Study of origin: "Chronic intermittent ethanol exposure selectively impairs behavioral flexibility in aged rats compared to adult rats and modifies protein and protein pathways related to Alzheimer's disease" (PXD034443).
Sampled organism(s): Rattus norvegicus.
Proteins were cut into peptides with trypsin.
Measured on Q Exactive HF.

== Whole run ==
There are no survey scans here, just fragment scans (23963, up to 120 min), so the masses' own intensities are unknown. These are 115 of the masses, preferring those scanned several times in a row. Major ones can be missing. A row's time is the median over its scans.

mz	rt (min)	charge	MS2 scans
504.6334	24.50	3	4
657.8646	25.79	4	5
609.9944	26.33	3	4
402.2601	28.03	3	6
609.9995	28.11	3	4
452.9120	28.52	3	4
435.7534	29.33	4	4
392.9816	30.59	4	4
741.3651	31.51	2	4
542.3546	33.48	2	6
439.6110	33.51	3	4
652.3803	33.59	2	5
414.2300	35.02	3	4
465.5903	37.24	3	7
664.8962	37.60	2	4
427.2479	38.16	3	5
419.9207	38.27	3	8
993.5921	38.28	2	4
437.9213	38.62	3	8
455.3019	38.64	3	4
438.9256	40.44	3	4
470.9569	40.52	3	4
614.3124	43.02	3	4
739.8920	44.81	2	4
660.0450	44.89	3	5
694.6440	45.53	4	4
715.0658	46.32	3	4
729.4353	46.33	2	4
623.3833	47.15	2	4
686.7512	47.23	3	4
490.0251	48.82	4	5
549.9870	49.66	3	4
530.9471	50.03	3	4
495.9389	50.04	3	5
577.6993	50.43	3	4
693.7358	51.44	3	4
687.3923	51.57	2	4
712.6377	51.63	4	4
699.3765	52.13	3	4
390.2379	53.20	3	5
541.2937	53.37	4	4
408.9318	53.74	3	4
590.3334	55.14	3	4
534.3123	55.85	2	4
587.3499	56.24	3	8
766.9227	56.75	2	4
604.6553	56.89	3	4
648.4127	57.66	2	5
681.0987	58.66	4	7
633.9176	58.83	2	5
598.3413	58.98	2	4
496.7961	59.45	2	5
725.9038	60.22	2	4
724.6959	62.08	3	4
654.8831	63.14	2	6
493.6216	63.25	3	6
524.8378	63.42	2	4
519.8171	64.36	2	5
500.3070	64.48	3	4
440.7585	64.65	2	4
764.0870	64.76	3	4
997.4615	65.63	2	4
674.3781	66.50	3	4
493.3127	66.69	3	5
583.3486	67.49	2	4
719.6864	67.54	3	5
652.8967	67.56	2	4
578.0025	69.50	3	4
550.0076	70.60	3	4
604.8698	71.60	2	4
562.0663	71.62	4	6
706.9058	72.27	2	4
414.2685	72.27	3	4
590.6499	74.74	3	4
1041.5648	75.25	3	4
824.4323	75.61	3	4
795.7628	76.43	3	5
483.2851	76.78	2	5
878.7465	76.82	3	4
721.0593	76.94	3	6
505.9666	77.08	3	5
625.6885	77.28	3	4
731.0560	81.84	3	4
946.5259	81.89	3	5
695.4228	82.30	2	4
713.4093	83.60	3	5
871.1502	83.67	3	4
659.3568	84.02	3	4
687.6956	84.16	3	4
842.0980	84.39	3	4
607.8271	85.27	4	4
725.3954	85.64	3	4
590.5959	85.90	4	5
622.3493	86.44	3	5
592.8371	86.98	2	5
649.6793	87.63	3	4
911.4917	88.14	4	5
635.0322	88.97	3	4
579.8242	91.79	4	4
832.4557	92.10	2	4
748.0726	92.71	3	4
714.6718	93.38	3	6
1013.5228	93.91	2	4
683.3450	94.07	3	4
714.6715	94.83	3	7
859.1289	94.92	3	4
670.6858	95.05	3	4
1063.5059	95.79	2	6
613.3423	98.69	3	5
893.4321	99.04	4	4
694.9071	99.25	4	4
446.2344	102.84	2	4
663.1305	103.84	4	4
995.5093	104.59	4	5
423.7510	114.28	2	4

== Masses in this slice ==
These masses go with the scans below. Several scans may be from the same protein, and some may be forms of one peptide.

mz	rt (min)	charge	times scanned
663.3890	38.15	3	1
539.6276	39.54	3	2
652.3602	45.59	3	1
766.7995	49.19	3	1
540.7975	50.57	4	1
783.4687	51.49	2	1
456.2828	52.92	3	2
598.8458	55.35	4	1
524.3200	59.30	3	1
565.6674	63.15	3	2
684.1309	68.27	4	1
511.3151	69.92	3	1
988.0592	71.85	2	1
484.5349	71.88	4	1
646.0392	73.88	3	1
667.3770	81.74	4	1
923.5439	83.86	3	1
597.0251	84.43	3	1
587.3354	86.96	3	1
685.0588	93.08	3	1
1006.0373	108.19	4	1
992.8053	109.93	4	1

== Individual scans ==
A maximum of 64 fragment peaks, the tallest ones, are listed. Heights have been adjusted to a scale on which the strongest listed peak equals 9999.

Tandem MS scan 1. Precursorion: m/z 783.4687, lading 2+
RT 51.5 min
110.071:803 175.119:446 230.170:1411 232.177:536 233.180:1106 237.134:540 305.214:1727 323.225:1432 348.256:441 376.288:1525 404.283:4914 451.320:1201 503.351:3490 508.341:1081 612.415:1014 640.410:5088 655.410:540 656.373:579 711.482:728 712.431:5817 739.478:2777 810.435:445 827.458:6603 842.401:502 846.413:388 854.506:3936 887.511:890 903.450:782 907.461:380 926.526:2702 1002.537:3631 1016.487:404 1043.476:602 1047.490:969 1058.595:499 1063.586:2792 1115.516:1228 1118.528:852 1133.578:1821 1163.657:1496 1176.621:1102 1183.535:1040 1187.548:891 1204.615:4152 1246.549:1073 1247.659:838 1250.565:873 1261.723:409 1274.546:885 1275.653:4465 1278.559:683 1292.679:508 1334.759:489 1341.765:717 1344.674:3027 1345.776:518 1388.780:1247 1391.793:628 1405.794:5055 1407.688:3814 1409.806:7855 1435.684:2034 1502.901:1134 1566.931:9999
Ion assignments:
y(1) +K(+304.21): 451.32
y(2) +G: 508.34
y(3) +F: 655.41
y(4) +G: 712.43
y(5) +N(+0.98): 827.46
y(6) +V: 926.53
y(7) +H: 1063.59
b(1) +(+304.21)-V: 404.28
b(2) +V: 503.35
b(3) +H: 640.41
b(4) +V: 739.48
b(5) +N(+0.98): 854.51
b(7) +GF: 1058.60
y(5)-NH3: 810.44
a(1): 376.29
a(3): 612.42
a(4): 711.48
H immonium: 110.07
intact tag: 305.21
Proposed peptide: (+304.21)-VVHVN(+0.98)GFGK(+304.21), probability 99%
Protein: Dihydrolipoyl dehydrogenase, mitochondrial (Dld, Q6P6R2)

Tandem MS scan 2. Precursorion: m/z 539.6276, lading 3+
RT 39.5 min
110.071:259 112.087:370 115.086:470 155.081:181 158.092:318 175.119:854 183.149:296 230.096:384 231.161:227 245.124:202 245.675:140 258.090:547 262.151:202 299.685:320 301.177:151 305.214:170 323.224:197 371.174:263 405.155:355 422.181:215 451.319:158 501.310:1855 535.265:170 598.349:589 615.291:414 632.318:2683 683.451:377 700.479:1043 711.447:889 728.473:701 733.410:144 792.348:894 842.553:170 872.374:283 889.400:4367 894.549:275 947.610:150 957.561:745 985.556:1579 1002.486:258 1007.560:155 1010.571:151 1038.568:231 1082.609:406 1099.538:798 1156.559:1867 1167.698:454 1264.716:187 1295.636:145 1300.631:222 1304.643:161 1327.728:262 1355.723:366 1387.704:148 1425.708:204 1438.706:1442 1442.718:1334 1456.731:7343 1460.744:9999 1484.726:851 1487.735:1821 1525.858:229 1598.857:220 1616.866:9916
Ion assignments:
y(1) +R: 175.12
y(2) +S: 262.15
y(3) +C(+57.02): 422.18
y(4) +L: 535.27
y(5) +P: 632.32
y(6) +C(+57.02): 792.35
y(7) +P: 889.40
y(8) +L: 1002.49
y(9) +P: 1099.54
y(10) +G: 1156.56
b(1)(2+) +(+304.21)-R: 231.16
b(4) +GPL: 728.47
b(6) +PC(+57.02): 985.56
b(7) +P: 1082.61
b(8)(2+) +L: 598.35
b(9) +C(+57.02): 1355.72
y(1)-NH3: 158.09
y(2)-NH3: 245.12
y(3)-NH3: 405.16
y(5)-NH3: 615.29
y(7)-NH3: 872.37
b(2)-NH3: 501.31
b(3)-NH3(2+): 299.69
b(4)-NH3: 711.45
a(4): 700.48
a(6): 957.56
a(9): 1327.73
p: 1616.87
internal LPC(+57.02): 371.17
R-NH3 immonium: 112.09
intact tag: 305.21
Proposed peptide: (+304.21)-RGPLPC(+57.02)PLC(+57.02)SR, probability 99%
Protein: non-specific serine/threonine protein kinase (rCG_54042, A6JB87)

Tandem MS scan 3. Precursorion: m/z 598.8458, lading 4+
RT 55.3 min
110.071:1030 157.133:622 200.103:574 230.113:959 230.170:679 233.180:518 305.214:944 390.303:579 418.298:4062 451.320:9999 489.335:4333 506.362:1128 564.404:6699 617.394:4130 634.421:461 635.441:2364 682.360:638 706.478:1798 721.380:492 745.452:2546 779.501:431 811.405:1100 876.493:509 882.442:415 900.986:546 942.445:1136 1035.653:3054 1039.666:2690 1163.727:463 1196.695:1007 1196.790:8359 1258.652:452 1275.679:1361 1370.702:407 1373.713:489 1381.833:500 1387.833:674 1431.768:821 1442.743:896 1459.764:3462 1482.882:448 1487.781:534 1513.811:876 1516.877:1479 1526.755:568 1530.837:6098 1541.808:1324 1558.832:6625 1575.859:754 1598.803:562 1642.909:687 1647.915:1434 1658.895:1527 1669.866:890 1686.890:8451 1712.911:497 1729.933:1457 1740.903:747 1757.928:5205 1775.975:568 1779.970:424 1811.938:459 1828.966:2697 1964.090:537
Ion assignments:
y(1) +K(+304.21): 451.32
y(2) +L: 564.40
y(3) +A: 635.44
y(4) +A: 706.48
y(10): 1387.83
y(11) +E: 1516.88
y(12) +M: 1647.92
y(13) +Q: 1775.98
b(1) +(+304.21)-L: 418.30
b(2) +A: 489.34
b(3) +Q: 617.39
b(4) +Q: 745.45
b(5) +M: 876.49
b(8) +ENR: 1275.68
b(10) +PS: 1459.76
b(11) +V: 1558.83
b(12) +Q: 1686.89
b(13) +A: 1757.93
b(14) +A: 1828.97
b(8)-NH3: 1258.65
b(10)-NH3: 1442.74
b(10)-H2O(2+): 721.38
b(11)-NH3: 1541.81
b(12)-NH3: 1669.87
b(13)-NH3: 1740.90
b(14)-NH3: 1811.94
a(1): 390.30
a(10): 1431.77
a(11): 1530.84
a(12): 1658.90
a(13): 1729.93
internal AQ: 200.10
intact tag: 305.21
Proposed peptide: (+304.21)-LAQQMENRPSVQAALK(+304.21), probability 99%
Protein: Chromatin target of PRMT1 protein (Chtop, Q498T2)

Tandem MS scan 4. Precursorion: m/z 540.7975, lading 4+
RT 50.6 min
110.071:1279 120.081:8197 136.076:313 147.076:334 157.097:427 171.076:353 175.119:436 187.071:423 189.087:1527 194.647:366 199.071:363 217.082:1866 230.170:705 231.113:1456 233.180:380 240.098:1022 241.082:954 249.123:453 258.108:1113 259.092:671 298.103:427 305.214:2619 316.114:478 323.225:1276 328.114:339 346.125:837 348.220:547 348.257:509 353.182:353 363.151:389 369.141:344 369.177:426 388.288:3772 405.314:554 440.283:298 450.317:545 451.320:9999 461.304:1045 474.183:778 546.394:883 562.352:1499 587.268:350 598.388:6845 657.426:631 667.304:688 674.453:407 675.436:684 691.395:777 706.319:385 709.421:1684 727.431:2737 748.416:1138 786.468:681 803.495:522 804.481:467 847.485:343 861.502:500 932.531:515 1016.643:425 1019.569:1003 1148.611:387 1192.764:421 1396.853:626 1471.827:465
Ion assignments:
y(1) +K(+304.21): 451.32
y(2) +F: 598.39
y(3) +E: 727.43
b(2) +SE: 217.08
b(3) +E: 346.13
b(4) +Q: 474.18
b(5) +L: 587.27
b(6) +K(+304.21): 1019.57
b(7) +E: 1148.61
y(3)-H2O: 709.42
b(2)-H2O: 199.07
b(3)-H2O: 328.11
a(2): 189.09
internal GV: 157.10
internal EG: 187.07
internal EQ-H2O: 240.10
internal EE-H2O: 241.08
internal EQ: 258.11
internal EE: 259.09
internal EEG-H2O: 298.10
internal EEG: 316.11
internal LK(+304.21): 546.39
internal K(+304.21)E: 562.35
internal LK(+304.21)E-H2O: 657.43
internal QLK(+304.21): 674.45
internal LK(+304.21)E: 675.44
internal K(+304.21)EE: 691.40
internal K(+304.21)EEG: 748.42
internal EQLK(+304.21): 803.50
internal LK(+304.21)EE: 804.48
F immonium: 120.08
intact tag: 305.21
Proposed peptide: SEEQLK(+304.21)EEGVEFK(+304.21), probability 99%
Protein: Dihydrolipoyl dehydrogenase, mitochondrial (Dld, Q6P6R2)

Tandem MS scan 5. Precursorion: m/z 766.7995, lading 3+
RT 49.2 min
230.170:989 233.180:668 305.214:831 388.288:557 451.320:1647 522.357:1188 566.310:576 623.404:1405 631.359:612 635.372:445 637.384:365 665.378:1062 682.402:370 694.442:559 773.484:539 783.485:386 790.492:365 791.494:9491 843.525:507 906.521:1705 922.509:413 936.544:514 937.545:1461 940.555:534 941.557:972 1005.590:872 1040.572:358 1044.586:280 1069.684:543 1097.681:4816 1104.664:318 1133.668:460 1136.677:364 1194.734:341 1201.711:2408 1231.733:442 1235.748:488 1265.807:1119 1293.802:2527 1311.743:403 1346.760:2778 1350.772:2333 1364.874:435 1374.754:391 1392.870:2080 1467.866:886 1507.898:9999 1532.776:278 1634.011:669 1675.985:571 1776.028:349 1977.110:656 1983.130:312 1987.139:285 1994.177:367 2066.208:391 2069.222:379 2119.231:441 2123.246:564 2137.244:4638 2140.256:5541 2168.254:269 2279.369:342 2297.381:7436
Ion assignments:
y(1) +K(+304.21): 451.32
y(2) +A: 522.36
y(3) +T: 623.40
y(4) +A: 694.44
y(5) +P: 791.49
y(6) +D: 906.52
y(7) +V: 1005.59
y(8) +V: 1104.66
y(9) +P: 1201.71
y(10) +K(+304.21): 1634.01
b(3) +(+304.21)-SSS: 566.31
b(4) +V: 665.38
b(5) +K(+304.21): 1097.68
b(6) +P: 1194.73
b(7) +V: 1293.80
b(8) +V: 1392.87
b(9) +D: 1507.90
b(11) +PA: 1675.99
y(5)-H2O: 773.48
a(4): 637.38
a(5): 1069.68
a(7): 1265.81
a(8): 1364.87
intact tag: 305.21
Proposed peptide: (+304.21)-SSSVK(+304.21)PVVDPATAK(+304.21), probability 99%
Protein: Anamorsin (Ciapin1, Q5XID1)

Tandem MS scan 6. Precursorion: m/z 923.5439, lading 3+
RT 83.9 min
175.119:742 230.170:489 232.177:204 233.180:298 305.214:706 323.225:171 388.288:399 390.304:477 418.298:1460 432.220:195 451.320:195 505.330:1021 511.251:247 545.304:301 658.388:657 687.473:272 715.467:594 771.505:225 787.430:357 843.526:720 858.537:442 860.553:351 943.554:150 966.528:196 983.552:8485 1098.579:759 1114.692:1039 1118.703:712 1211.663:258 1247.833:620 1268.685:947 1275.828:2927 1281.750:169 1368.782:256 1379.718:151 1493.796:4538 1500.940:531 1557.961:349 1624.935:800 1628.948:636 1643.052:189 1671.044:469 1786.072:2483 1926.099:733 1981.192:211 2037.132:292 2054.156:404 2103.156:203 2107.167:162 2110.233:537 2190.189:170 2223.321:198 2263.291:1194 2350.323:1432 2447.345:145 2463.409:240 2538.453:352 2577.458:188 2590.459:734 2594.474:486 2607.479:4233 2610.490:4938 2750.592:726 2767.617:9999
Ion assignments:
y(1) +R: 175.12
y(3) +QE: 432.22
y(4) +L: 545.30
y(5) +I: 658.39
y(6) +E: 787.43
y(8) +PV: 983.55
y(9) +D: 1098.58
y(10) +L: 1211.66
y(11) +G: 1268.69
y(13) +PQ: 1493.80
y(14) +K(+304.21): 1926.10
y(15) +Q: 2054.16
b(1) +(+304.21)-I: 418.30
b(2) +S: 505.33
b(4) +PI: 715.47
b(5) +Q: 843.53
b(6) +K(+304.21): 1275.83
b(8) +PQ: 1500.94
b(9) +G: 1557.96
b(10) +L: 1671.04
b(11) +D: 1786.07
y(8)-NH3: 966.53
y(12)-NH3: 1379.72
y(15)-NH3: 2037.13
b(18)-NH3: 2577.46
a(1): 390.30
a(4): 687.47
a(6): 1247.83
a(10): 1643.05
internal PQGLD: 511.25
internal PIQK(+304.21): 771.51
intact tag: 305.21
Proposed peptide: (+304.21)-ISPIQK(+304.21)PQGLDPVEILQER, probability 99%
Protein: SWI/SNF-related matrix-associated actin-dependent regulator of chromatin a2 (Smarca2, Q6DUH4)

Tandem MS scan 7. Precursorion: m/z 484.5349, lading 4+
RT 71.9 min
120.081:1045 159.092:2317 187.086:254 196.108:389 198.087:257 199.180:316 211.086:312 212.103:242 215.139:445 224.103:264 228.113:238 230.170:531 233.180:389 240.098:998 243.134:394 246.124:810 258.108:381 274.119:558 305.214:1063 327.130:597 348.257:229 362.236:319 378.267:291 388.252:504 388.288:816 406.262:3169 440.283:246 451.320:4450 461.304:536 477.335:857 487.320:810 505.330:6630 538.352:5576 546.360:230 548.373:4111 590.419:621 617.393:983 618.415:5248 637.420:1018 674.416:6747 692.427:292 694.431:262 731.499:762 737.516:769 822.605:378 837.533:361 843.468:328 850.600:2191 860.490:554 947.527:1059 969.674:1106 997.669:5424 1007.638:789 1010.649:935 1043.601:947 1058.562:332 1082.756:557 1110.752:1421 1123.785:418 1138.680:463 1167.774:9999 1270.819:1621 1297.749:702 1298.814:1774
Ion assignments:
y(1) +K(+304.21): 451.32
y(2) +P: 548.37
y(3) +S(-18.01): 617.39
y(4) +G: 674.42
y(5) +W: 860.49
y(6) +S: 947.53
b(1) +(+304.21)-T: 406.26
b(2) +V: 505.33
b(3) +I: 618.42
b(4) +I: 731.50
y(5)-NH3: 843.47
y(7)-NH3: 1058.56
b(2)-H2O: 487.32
a(1): 378.27
a(2): 477.34
a(3): 590.42
internal IE-CO: 215.14
internal GS(-18.01)P: 224.10
internal EQ-H2O: 240.10
internal IE: 243.13
internal SW-CO: 246.12
internal EQ: 258.11
internal SW: 274.12
W immonium: 159.09
intact tag: 305.21
Proposed peptide: (+304.21)-TVIIEQSWGS(-18.01)PK(+304.21), probability 90%
Protein: 60 kDa heat shock protein, mitochondrial (Hspd1, P63039)

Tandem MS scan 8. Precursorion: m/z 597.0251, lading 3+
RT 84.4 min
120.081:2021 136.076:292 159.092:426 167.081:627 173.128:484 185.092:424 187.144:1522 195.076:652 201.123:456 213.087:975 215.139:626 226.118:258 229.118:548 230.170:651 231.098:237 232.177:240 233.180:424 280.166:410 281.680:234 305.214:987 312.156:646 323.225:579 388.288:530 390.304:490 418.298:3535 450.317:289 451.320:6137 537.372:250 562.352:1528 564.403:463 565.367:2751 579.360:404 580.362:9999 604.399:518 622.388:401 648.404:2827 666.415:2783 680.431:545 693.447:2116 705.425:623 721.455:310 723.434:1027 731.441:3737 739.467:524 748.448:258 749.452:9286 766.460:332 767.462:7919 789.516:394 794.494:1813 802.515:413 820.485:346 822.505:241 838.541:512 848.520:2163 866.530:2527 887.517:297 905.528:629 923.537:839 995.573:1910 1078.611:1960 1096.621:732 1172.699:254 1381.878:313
Ion assignments:
y(1) +K(+304.21): 451.32
y(2) +E: 580.36
y(3) +L: 693.45
y(4) +T: 794.49
y(5) +E: 923.54
b(1) +(+304.21)-L: 418.30
b(2) +F: 565.37
b(3) +T: 666.42
b(4) +T: 767.46
b(5) +V: 866.53
b(6) +E: 995.57
b(7) +T: 1096.62
y(2)-H2O: 562.35
y(2)-H2O(2+): 281.68
y(5)-H2O: 905.53
b(3)-H2O: 648.40
b(4)-H2O: 749.45
b(5)-H2O: 848.52
b(7)-H2O: 1078.61
a(1): 390.30
a(2): 537.37
a(4): 739.47
a(5): 838.54
internal TV-CO: 173.13
internal TL-CO: 187.14
internal TV: 201.12
internal ET-H2O: 213.09
internal TL: 215.14
internal VE: 229.12
internal ET: 231.10
F immonium: 120.08
intact tag: 305.21
Proposed peptide: (+304.21)-LFTTVETLEK(+304.21), probability 99%
Protein: Ubiquitin carboxyl-terminal hydrolase 11 (Usp11, Q5D006)

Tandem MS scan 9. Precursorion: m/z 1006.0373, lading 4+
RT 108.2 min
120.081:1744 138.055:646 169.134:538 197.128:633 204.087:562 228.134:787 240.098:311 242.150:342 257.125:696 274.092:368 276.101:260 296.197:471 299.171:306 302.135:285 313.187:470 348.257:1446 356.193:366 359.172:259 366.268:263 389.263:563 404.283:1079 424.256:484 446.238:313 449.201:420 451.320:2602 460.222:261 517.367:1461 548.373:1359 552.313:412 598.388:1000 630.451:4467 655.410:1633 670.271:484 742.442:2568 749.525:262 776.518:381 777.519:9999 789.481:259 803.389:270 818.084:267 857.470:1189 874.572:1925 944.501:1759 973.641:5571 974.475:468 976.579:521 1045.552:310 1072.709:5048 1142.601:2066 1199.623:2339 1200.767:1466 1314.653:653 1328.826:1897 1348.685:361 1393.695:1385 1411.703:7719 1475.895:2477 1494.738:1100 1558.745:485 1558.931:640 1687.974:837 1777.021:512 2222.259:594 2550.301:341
Ion assignments:
y(1) +K(+304.21): 451.32
y(2) +F: 598.39
y(3) +G: 655.41
y(4) +S: 742.44
y(5) +D: 857.47
y(6) +S: 944.50
y(7) +T: 1045.55
y(8) +P: 1142.60
y(9) +G: 1199.62
y(10) +D: 1314.65
y(11) +P: 1411.70
y(12) +M(+15.99): 1558.75
b(1) +(+304.21)-V: 404.28
b(2) +L: 517.37
b(3) +I: 630.45
b(4) +F: 777.52
b(5) +P: 874.57
b(6) +V: 973.64
b(7) +V: 1072.71
b(8) +Q: 1200.77
b(9) +Q: 1328.83
b(10) +F: 1475.90
b(13) +TEA: 1777.02
b(17): 2222.26
y(11)-H2O: 1393.70
y(12)-CH4SO: 1494.74
b(11)-H2O: 1558.93
b(12)-H2O: 1687.97
a(4): 749.53
internal PV-CO: 169.13
internal PV: 197.13
internal VQ: 228.13
internal LQ: 242.15
internal QQ: 257.13
internal QM(+15.99): 276.10
internal PVV: 296.20
internal VQA: 299.17
internal TEA: 302.14
internal QAL: 313.19
internal VQQ: 356.19
internal PVVQ: 424.26
internal AFVQ: 446.24
internal FTEA: 449.20
internal ALQM(+15.99): 460.22
internal PVVQQ: 552.31
F immonium: 120.08
Proposed peptide: (+304.21)-VLIFPVVQQFTEAFVQALQM(+15.99)PDGPTSDSGFK(+304.21), probability 99%
Protein: Importin 9 (Ipo9, D4A857)

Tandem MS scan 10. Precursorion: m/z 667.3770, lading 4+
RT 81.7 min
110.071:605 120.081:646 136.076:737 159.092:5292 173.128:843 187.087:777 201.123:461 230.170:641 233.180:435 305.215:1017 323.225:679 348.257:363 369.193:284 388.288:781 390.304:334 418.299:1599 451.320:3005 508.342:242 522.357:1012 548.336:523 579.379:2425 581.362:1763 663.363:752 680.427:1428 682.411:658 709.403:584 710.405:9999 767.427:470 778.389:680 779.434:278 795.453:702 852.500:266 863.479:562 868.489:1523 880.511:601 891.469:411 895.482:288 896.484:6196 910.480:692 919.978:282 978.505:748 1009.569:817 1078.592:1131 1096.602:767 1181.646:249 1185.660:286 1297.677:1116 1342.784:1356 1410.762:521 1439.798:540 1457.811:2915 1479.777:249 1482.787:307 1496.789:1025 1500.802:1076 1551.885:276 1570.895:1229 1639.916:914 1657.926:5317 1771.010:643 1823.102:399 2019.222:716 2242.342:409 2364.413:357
Ion assignments:
y(1) +K(+304.21): 451.32
y(2) +A: 522.36
y(3) +G: 579.38
y(4) +T: 680.43
y(5) +D: 795.45
y(6) +D: 910.48
y(7) +K(+304.21): 1342.78
y(8) +D: 1457.81
y(9) +I: 1570.90
y(10) +S: 1657.93
y(11) +I: 1771.01
b(1) +(+304.21)-L: 418.30
b(2) +Y: 581.36
b(3) +E: 710.41
b(4) +W: 896.48
b(5) +I: 1009.57
b(6) +S: 1096.60
y(8)-H2O: 1439.80
y(10)-H2O: 1639.92
b(6)-H2O: 1078.59
a(1): 390.30
a(3): 682.41
a(4): 868.49
internal IS-CO: 173.13
internal IS: 201.12
internal DK(+304.21): 548.34
internal DK(+304.21)D: 663.36
internal DK(+304.21)DD: 778.39
Y immonium: 136.08
W immonium: 159.09
intact tag: 305.22
Proposed peptide: (+304.21)-LYEWISIDK(+304.21)DDTGAK(+304.21), probability 99%
Protein: Phosphatidylinositol 3,4,5-trisphosphate 5-phosphatase 2 (Inppl1, Q9WVR3)

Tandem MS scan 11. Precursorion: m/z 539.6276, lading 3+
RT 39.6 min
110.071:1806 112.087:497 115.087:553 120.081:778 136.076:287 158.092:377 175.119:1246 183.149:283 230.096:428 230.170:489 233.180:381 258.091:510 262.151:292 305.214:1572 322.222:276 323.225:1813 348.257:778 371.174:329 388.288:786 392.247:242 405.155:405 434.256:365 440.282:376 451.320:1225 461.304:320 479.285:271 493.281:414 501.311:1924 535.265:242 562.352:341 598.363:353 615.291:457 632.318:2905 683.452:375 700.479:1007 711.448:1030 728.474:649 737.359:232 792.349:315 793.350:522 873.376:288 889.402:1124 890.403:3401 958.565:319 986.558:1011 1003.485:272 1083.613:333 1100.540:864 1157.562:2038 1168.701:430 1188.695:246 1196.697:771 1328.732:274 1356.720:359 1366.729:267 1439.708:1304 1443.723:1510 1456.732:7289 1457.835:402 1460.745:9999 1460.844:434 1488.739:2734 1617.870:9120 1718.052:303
Same precursor as scan 2 and at about the same time. Recurring here: scan 2's b(4), y(1), y(2), y(4), y(5), y(6) and y(7).
Ion assignments:
y(1) +R: 175.12
y(2) +S: 262.15
y(4) +LC(+57.02): 535.27
y(5) +P: 632.32
y(6) +C(+57.02): 792.35
y(7) +P: 889.40
b(4): 728.47
b(6)(2+) +PC(+57.02): 493.28
y(1)-NH3: 158.09
y(3)-NH3: 405.16
y(5)-NH3: 615.29
b(2)-NH3: 501.31
b(3)-NH3: 598.36
b(4)-NH3: 711.45
a(4): 700.48
R-NH3 immonium: 112.09
intact tag: 305.21
Proposed peptide: (+304.21)-RGPLPC(+57.02)PLC(+57.02)SR, probability 99%
Protein: non-specific serine/threonine protein kinase (rCG_54042, A6JB87)

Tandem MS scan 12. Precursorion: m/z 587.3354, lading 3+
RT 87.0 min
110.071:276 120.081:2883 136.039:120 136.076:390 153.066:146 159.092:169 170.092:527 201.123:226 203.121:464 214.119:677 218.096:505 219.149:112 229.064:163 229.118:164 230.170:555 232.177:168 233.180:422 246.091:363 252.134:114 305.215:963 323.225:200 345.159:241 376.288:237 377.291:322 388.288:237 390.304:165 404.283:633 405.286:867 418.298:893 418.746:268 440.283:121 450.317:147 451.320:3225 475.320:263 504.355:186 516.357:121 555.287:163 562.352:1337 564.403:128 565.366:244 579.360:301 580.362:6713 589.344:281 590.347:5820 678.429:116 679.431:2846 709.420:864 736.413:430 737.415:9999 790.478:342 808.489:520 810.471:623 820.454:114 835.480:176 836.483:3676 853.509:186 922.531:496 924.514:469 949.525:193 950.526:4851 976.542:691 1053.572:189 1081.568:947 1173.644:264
Ion assignments:
y(1) +K(+304.21): 451.32
y(2) +E: 580.36
y(3) +V: 679.43
y(4) +M: 810.47
y(5) +N: 924.51
b(1) +(+304.21)-L: 418.30
b(2) +G: 475.32
b(3) +D: 590.35
b(4) +F: 737.42
b(5) +V: 836.48
b(6) +N: 950.53
b(7) +M: 1081.57
a(1): 390.30
a(3): 562.35
a(4): 709.42
a(5): 808.49
a(6): 922.53
a(7): 1053.57
internal VE-CO: 201.12
internal VN: 214.12
internal NM-CO: 218.10
internal VE: 229.12
internal NM: 246.09
internal VNM: 345.16
F immonium: 120.08
intact tag: 305.22
Proposed peptide: (+304.21)-LGDFVNMVEK(+304.21), probability 99%
Protein: 60 kDa heat shock protein, mitochondrial (Hspd1, P63039)

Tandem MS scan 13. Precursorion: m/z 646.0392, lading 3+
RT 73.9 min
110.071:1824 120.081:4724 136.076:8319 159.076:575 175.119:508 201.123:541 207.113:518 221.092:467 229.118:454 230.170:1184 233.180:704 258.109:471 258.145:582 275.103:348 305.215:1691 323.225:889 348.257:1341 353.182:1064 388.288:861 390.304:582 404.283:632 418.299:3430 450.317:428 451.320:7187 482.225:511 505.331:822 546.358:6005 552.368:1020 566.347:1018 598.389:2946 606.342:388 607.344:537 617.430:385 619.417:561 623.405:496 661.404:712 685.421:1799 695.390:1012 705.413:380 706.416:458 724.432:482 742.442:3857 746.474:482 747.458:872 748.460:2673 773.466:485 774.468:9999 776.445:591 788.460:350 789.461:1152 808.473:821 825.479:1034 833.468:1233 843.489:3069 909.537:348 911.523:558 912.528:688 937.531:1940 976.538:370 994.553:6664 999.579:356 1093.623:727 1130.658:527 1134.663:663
Ion assignments:
y(1) +K(+304.21): 451.32
y(2) +F: 598.39
y(3) +S: 685.42
y(4) +G: 742.44
y(5) +T: 843.49
y(7) +GV: 999.58
b(1) +(+304.21)-I: 418.30
b(2) +Q: 546.36
b(4) +VE: 774.47
b(5) +Y: 937.53
b(6) +G: 994.55
b(7) +V: 1093.62
y(4)-H2O: 724.43
y(5)-H2O: 825.48
b(6)-H2O: 976.54
a(1): 390.30
a(3): 617.43
a(4): 746.47
a(5): 909.54
internal TG: 159.08
internal VT: 201.12
internal YG: 221.09
internal VE: 229.12
internal GVT: 258.15
F immonium: 120.08
Y immonium: 136.08
intact tag: 305.22
Proposed peptide: (+304.21)-IQVEYGVTGSFK(+304.21), probability 99%
Protein: Phosphatidylinositol 4-phosphate 3-kinase C2 domain-containing subunit alpha (Pik3c2a, D3ZTF6)

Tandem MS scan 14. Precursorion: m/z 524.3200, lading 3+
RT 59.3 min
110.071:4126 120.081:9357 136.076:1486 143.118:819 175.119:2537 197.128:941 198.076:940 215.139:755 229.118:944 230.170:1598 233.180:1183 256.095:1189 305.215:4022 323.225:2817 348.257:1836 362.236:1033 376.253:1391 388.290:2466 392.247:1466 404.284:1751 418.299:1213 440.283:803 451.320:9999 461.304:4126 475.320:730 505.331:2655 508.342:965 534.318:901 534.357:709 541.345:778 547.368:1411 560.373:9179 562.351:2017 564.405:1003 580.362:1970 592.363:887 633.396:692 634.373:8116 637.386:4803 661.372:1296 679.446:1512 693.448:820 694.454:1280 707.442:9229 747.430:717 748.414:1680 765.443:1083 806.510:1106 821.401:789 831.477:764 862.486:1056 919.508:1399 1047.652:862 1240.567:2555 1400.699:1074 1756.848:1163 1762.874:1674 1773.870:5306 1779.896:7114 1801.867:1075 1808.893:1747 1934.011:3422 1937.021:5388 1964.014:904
Ion assignments:
y(1) +K(+304.21): 451.32
y(2) +E: 580.36
y(3) +G: 637.39
y(4) +Q: 765.44
b(1) +(+304.21)-G: 362.24
b(2) +V: 461.30
b(3) +V: 560.37
b(4) +F: 707.44
b(5) +V: 806.51
y(2)-H2O: 562.35
y(4)-H2O: 747.43
y(4)-NH3: 748.41
a(4): 679.45
F immonium: 120.08
intact tag: 305.22
Proposed peptide: (+304.21)-GVVFVQGEK(+304.21), probability 99%
Protein: Tuftelin-interacting protein 11 (Tfip11, Q5U2Y6)

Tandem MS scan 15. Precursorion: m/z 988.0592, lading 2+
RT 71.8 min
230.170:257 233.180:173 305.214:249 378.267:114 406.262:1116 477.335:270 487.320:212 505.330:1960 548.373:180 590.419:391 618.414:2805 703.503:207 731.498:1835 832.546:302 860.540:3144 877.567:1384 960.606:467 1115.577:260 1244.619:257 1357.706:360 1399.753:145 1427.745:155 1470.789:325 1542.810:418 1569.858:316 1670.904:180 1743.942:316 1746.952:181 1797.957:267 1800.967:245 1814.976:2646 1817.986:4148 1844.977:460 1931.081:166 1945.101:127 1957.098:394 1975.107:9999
Ion assignments: no assignments
Proposed peptide: no confident match

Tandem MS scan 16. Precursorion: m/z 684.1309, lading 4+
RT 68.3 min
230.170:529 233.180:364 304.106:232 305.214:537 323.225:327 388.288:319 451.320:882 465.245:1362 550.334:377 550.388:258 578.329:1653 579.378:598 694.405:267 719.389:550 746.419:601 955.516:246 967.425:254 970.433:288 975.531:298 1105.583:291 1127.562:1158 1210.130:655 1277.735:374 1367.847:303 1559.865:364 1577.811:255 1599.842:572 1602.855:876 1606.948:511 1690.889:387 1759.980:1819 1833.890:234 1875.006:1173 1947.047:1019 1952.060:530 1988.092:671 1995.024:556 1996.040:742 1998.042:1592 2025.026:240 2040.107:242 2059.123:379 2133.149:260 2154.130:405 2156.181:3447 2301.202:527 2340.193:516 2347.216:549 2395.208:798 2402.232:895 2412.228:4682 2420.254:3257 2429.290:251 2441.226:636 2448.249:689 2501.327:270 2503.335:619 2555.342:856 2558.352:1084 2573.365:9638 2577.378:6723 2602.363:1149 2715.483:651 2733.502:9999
Ion assignments:
y(1) +K(+304.21): 451.32
y(2) +Q: 579.38
y(3) +D: 694.41
y(7): 1127.56
y(8) +K(+304.21): 1559.87
y(10) +SL: 1759.98
y(11) +D: 1875.01
y(12) +L: 1988.09
y(13) +A: 2059.12
y(14) +P: 2156.18
b(1) +(+304.21)-C(+57.02): 465.25
b(2) +I: 578.33
b(4) +PA: 746.42
b(9): 1606.95
b(13): 2040.11
a(2): 550.33
p: 2733.50
intact tag: 305.21
Proposed peptide: (+304.21)-C(+57.02)IPALDSLK(+304.21)PANEDQK(+304.21) with a sodium ion in place of a proton (+21.982 Da) (unlocalised), probability 90%
Protein: 60 kDa heat shock protein, mitochondrial (Hspd1, P63039)

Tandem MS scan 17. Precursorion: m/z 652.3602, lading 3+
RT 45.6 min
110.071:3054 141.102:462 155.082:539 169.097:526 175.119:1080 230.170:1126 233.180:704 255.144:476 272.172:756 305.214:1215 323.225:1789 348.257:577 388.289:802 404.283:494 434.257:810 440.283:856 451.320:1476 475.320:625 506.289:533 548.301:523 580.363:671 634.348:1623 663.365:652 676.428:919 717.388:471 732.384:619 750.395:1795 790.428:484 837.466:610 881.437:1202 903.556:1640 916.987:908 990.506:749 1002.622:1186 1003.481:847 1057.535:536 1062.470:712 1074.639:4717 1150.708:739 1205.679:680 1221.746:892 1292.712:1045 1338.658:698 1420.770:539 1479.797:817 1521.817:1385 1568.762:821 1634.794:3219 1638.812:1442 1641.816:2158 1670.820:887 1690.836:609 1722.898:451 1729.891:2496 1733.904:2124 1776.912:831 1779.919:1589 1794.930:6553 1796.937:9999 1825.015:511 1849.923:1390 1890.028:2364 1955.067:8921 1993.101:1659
Ion assignments:
y(1) +R: 175.12
y(2) +P: 272.17
y(6): 1074.64
y(7) +M: 1205.68
y(8) +S: 1292.71
y(9) +Q: 1420.77
y(10) +T: 1521.82
b(1) +(+304.21)-E: 434.26
b(3) +TQ: 663.37
b(4) +S: 750.40
b(5) +M: 881.44
y(2)-NH3: 255.14
b(4)-H2O: 732.38
p: 1955.07
intact tag: 305.21
Proposed peptide: (+304.21)-ETQSMPWSK(+304.21)PR, probability 99%
Protein: Mitochondrial import inner membrane translocase subunit Tim23 (Timm23, O35093)

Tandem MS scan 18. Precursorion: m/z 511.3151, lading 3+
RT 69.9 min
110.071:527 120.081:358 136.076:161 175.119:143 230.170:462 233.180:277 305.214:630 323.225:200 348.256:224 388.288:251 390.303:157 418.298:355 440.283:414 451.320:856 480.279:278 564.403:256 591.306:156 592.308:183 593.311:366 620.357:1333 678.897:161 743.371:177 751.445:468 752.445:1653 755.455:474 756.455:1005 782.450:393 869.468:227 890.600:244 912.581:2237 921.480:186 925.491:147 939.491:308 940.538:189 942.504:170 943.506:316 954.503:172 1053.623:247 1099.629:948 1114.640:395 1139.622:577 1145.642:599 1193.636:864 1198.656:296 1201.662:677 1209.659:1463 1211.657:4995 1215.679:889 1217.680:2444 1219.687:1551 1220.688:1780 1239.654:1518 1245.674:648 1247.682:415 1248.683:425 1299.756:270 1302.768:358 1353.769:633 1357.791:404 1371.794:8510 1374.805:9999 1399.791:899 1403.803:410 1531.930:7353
Ion assignments:
y(1) +K(+304.21): 451.32
y(2) +L: 564.40
y(6): 890.60
y(8) +SD(+21.98): 1114.64
b(1) +(+304.21)-L: 418.30
b(6): 869.47
a(1): 390.30
p: 1531.93
intact tag: 305.21
Proposed peptide: (+304.21)-LSDGVAVLK(+304.21), carrying a sodium ion in place of a proton (+21.982 Da) at an undetermined site, probability 40%
Protein: 60 kDa heat shock protein, mitochondrial (Hspd1, P63039), if the peptide is right

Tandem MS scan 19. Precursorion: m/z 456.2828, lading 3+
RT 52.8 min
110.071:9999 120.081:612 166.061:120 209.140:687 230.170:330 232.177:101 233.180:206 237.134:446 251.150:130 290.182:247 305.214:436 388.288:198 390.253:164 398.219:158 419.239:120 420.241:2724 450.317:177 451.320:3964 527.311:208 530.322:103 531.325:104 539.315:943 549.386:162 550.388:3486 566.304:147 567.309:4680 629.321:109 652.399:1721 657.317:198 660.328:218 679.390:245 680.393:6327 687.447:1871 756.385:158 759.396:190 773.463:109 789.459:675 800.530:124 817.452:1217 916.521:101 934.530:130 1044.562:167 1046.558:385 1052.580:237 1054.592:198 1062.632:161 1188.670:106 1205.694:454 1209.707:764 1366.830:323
Ion assignments: no assignments
Proposed peptide: unassigned

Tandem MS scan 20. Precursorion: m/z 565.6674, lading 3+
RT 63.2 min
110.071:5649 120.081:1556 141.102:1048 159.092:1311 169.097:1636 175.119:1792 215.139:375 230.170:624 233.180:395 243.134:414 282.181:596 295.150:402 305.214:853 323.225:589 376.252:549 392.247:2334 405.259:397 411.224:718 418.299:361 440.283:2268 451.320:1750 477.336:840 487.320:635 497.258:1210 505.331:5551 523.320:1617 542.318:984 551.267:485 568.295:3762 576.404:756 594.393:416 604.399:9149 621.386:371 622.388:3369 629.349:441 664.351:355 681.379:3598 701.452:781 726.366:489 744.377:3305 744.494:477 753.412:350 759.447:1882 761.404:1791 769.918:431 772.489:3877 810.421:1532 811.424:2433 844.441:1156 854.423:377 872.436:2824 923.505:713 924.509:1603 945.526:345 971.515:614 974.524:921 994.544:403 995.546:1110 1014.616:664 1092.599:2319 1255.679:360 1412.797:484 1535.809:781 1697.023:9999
Ion assignments:
y(1) +R: 175.12
y(4) +NAH: 497.26
y(5) +A: 568.30
y(6) +I: 681.38
y(7) +E: 810.42
y(8) +L: 923.51
y(9) +A: 994.54
b(1) +(+304.21)-S: 392.25
b(2) +I: 505.33
b(3) +V: 604.40
b(4) +P: 701.45
b(5) +A: 772.49
b(7) +LE: 1014.62
y(2)-NH3: 295.15
y(5)-NH3: 551.27
y(6)-NH3: 664.35
b(2)-H2O: 487.32
a(2): 477.34
a(3): 576.40
a(5): 744.49
internal PA-CO: 141.10
internal PA: 169.10
internal LE-CO: 215.14
internal LE: 243.13
internal PAL: 282.18
internal PALE: 411.22
H immonium: 110.07
intact tag: 305.21
Proposed peptide: (+304.21)-SIVPALEIANAHR, probability 99%
Protein: 60 kDa heat shock protein, mitochondrial (Hspd1, P63039)

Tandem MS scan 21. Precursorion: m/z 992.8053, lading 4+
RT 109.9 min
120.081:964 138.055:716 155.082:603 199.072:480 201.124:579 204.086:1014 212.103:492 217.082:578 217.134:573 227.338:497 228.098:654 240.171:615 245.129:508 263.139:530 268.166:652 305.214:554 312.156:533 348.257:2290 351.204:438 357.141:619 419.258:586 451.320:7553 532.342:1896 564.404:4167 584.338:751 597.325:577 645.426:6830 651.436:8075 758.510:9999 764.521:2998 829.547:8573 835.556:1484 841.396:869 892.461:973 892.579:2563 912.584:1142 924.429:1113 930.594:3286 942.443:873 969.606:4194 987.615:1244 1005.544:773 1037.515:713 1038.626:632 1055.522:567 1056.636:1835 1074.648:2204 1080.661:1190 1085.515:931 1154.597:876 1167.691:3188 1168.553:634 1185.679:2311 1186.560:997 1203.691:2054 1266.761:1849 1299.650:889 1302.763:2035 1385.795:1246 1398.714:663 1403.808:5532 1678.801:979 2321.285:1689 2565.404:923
Ion assignments:
y(1) +K(+304.21): 451.32
y(2) +L: 564.40
y(3) +S: 651.44
y(4) +L: 764.52
y(5) +A: 835.56
y(6) +G: 892.58
y(8) +ST: 1080.66
y(9) +S: 1167.69
y(10) +V: 1266.76
y(20): 2321.29
y(22) +PF: 2565.40
b(1) +(+304.21)-N: 419.26
b(2) +I: 532.34
b(3) +L: 645.43
b(4) +I: 758.51
b(5) +A: 829.55
b(6) +T: 930.59
b(7) +G: 987.62
b(8) +S: 1074.65
b(9) +E: 1203.69
b(10) +V: 1302.76
b(11) +T: 1403.81
b(6)-H2O: 912.58
b(7)-H2O: 969.61
b(8)-H2O: 1056.64
b(9)-H2O: 1185.68
b(11)-H2O: 1385.80
internal PG: 155.08
internal SE-H2O: 199.07
internal VT: 201.12
internal SE: 217.08
internal PF-CO: 217.13
internal PF: 245.13
internal PGI: 268.17
internal PGITID: 597.33
F immonium: 120.08
intact tag: 305.21
Proposed peptide: (+304.21)-NILIATGSEVTPFPGITIDEDTIVSSTGALSLK(+304.21), probability 99%
Protein: Dihydrolipoyl dehydrogenase, mitochondrial (Dld, Q6P6R2)

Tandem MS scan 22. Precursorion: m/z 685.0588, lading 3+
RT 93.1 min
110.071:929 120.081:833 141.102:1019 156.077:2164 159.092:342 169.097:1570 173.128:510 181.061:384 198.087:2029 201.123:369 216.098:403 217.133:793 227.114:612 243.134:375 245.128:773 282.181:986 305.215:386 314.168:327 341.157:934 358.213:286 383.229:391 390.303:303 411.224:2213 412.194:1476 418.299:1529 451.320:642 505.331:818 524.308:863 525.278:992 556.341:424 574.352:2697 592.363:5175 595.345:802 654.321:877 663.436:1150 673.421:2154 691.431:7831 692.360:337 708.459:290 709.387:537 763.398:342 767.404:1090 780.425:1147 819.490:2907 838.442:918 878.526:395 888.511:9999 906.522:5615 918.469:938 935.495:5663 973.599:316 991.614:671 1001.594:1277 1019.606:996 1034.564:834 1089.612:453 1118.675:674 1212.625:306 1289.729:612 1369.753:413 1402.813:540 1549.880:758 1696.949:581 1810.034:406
Ion assignments:
y(1) +H: 156.08
y(2) +A: 227.11
y(3) +N: 341.16
y(4) +A: 412.19
y(5) +I: 525.28
y(6) +E: 654.32
y(7) +L: 767.40
y(8) +A: 838.44
y(9) +P: 935.50
y(10) +V: 1034.56
b(1) +(+304.21)-I: 418.30
b(2) +S: 505.33
b(3) +S: 592.36
b(4) +V: 691.43
b(5) +Q: 819.49
b(6) +S: 906.52
b(7) +I: 1019.61
b(8) +V: 1118.68
y(4)-NH3(2+): 198.09
y(9)-NH3: 918.47
b(3)-H2O: 574.35
b(4)-H2O: 673.42
b(6)-H2O: 888.51
b(7)-H2O: 1001.59
b(15)-NH3: 1810.03
a(1): 390.30
a(4): 663.44
a(6): 878.53
a(7): 991.61
internal PA-CO: 141.10
internal PA: 169.10
internal SI-CO: 173.13
internal SI: 201.12
internal QS: 216.10
internal LE: 243.13
internal PAL: 282.18
internal PALE: 411.22
internal PALEI: 524.31
internal PALEIA: 595.35
H immonium: 110.07
intact tag: 305.22
Proposed peptide: (+304.21)-ISSVQSIVPALEIANAH, probability 99%
Protein: 60 kDa heat shock protein, mitochondrial (Hspd1, P63039)

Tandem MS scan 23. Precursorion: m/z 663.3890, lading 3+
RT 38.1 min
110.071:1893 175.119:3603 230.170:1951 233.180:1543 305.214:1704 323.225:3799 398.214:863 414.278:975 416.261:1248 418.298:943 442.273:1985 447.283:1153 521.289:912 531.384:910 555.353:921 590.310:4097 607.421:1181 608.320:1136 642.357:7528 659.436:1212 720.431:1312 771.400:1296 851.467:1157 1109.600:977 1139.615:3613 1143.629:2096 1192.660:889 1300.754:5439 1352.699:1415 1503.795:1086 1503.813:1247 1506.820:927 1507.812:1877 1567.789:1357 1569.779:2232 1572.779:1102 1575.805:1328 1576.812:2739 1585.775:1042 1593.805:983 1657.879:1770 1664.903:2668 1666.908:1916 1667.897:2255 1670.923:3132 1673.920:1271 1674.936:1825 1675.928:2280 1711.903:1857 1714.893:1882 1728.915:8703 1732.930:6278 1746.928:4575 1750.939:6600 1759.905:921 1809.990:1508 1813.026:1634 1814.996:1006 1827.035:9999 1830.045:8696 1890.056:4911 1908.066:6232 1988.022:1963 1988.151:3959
Ion assignments:
y(1) +R: 175.12
y(2) +K(+304.21): 607.42
y(8): 1192.66
b(1) +(+304.21)-L: 418.30
b(2) +L: 531.38
b(3) +Q: 659.44
p: 1988.15
H immonium: 110.07
intact tag: 305.21
Proposed peptide: (+304.21)-LLQHGINADDK(+304.21)R, probability 90%
Protein: Importin 9 (Ipo9, D4A857)

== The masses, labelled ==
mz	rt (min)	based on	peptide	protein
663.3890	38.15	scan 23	(+304.21)-LLQHGINADDK(+304.21)R	Ipo9
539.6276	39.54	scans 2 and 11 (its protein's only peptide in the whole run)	(+304.21)-RGPLPC(+57.02)PLC(+57.02)SR	non-specific serine/threonine protein kinase (A6JB87) (rests on one peptide)
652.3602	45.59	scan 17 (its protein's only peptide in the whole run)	(+304.21)-ETQSMPWSK(+304.21)PR	Timm23 (rests on one peptide)
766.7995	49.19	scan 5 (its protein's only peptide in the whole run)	(+304.21)-SSSVK(+304.21)PVVDPATAK(+304.21)	Ciapin1 (rests on one peptide)
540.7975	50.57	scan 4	SEEQLK(+304.21)EEGVEFK(+304.21)	Dld
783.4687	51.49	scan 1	(+304.21)-VVHVN(+0.98)GFGK(+304.21)	Dld
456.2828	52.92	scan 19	unassigned	-
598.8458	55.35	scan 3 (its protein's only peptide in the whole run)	(+304.21)-LAQQMENRPSVQAALK(+304.21)	Chtop (rests on one peptide)
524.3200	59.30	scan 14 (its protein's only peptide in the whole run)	(+304.21)-GVVFVQGEK(+304.21)	Tfip11 (rests on one peptide)
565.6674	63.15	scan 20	(+304.21)-SIVPALEIANAHR	Hspd1
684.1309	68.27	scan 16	(+304.21)-C(+57.02)IPALDSLK(+304.21)PANEDQK(+304.21) + a sodium ion in place of a proton (+21.982 Da) (site open)	Hspd1
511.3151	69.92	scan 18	(+304.21)-LSDGVAVLK(+304.21) with a sodium ion in place of a proton (+21.982 Da) (unlocalised) (only a guess)	Hspd1, if the peptide is right
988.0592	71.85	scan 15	unassigned	-
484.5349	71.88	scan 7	(+304.21)-TVIIEQSWGS(-18.01)PK(+304.21)	Hspd1
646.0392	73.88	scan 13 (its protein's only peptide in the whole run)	(+304.21)-IQVEYGVTGSFK(+304.21)	Pik3c2a (rests on one peptide)
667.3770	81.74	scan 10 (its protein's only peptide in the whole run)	(+304.21)-LYEWISIDK(+304.21)DDTGAK(+304.21)	Inppl1 (rests on one peptide)
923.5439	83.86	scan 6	(+304.21)-ISPIQK(+304.21)PQGLDPVEILQER	Smarca2
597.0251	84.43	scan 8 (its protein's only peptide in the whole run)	(+304.21)-LFTTVETLEK(+304.21)	Usp11 (rests on one peptide)
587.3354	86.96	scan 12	(+304.21)-LGDFVNMVEK(+304.21)	Hspd1
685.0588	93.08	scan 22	(+304.21)-ISSVQSIVPALEIANAH	Hspd1
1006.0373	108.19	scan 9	(+304.21)-VLIFPVVQQFTEAFVQALQM(+15.99)PDGPTSDSGFK(+304.21)	Ipo9
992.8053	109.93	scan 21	(+304.21)-NILIATGSEVTPFPGITIDEDTIVSSTGALSLK(+304.21)	Dld

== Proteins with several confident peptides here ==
- Scans 1, 4 and 21: 3 peptides of Dihydrolipoyl dehydrogenase, mitochondrial (Dld, Q6P6R2). These scans cover residues 147-155, 178-210 and 405-417 of its 509 residues.
- Scans 7, 12, 16, 20 and 22: 5 peptides of 60 kDa heat shock protein, mitochondrial (Hspd1, P63039). These scans cover residues 61-72, 251-268, 447-462 and 507-516 of its 573 residues. Scan 18 may belong here too.
- Scans 9 and 23: 2 peptides of Importin 9 (Ipo9, D4A857). These scans cover residues 235-265 and 866-877 of its 1041 residues.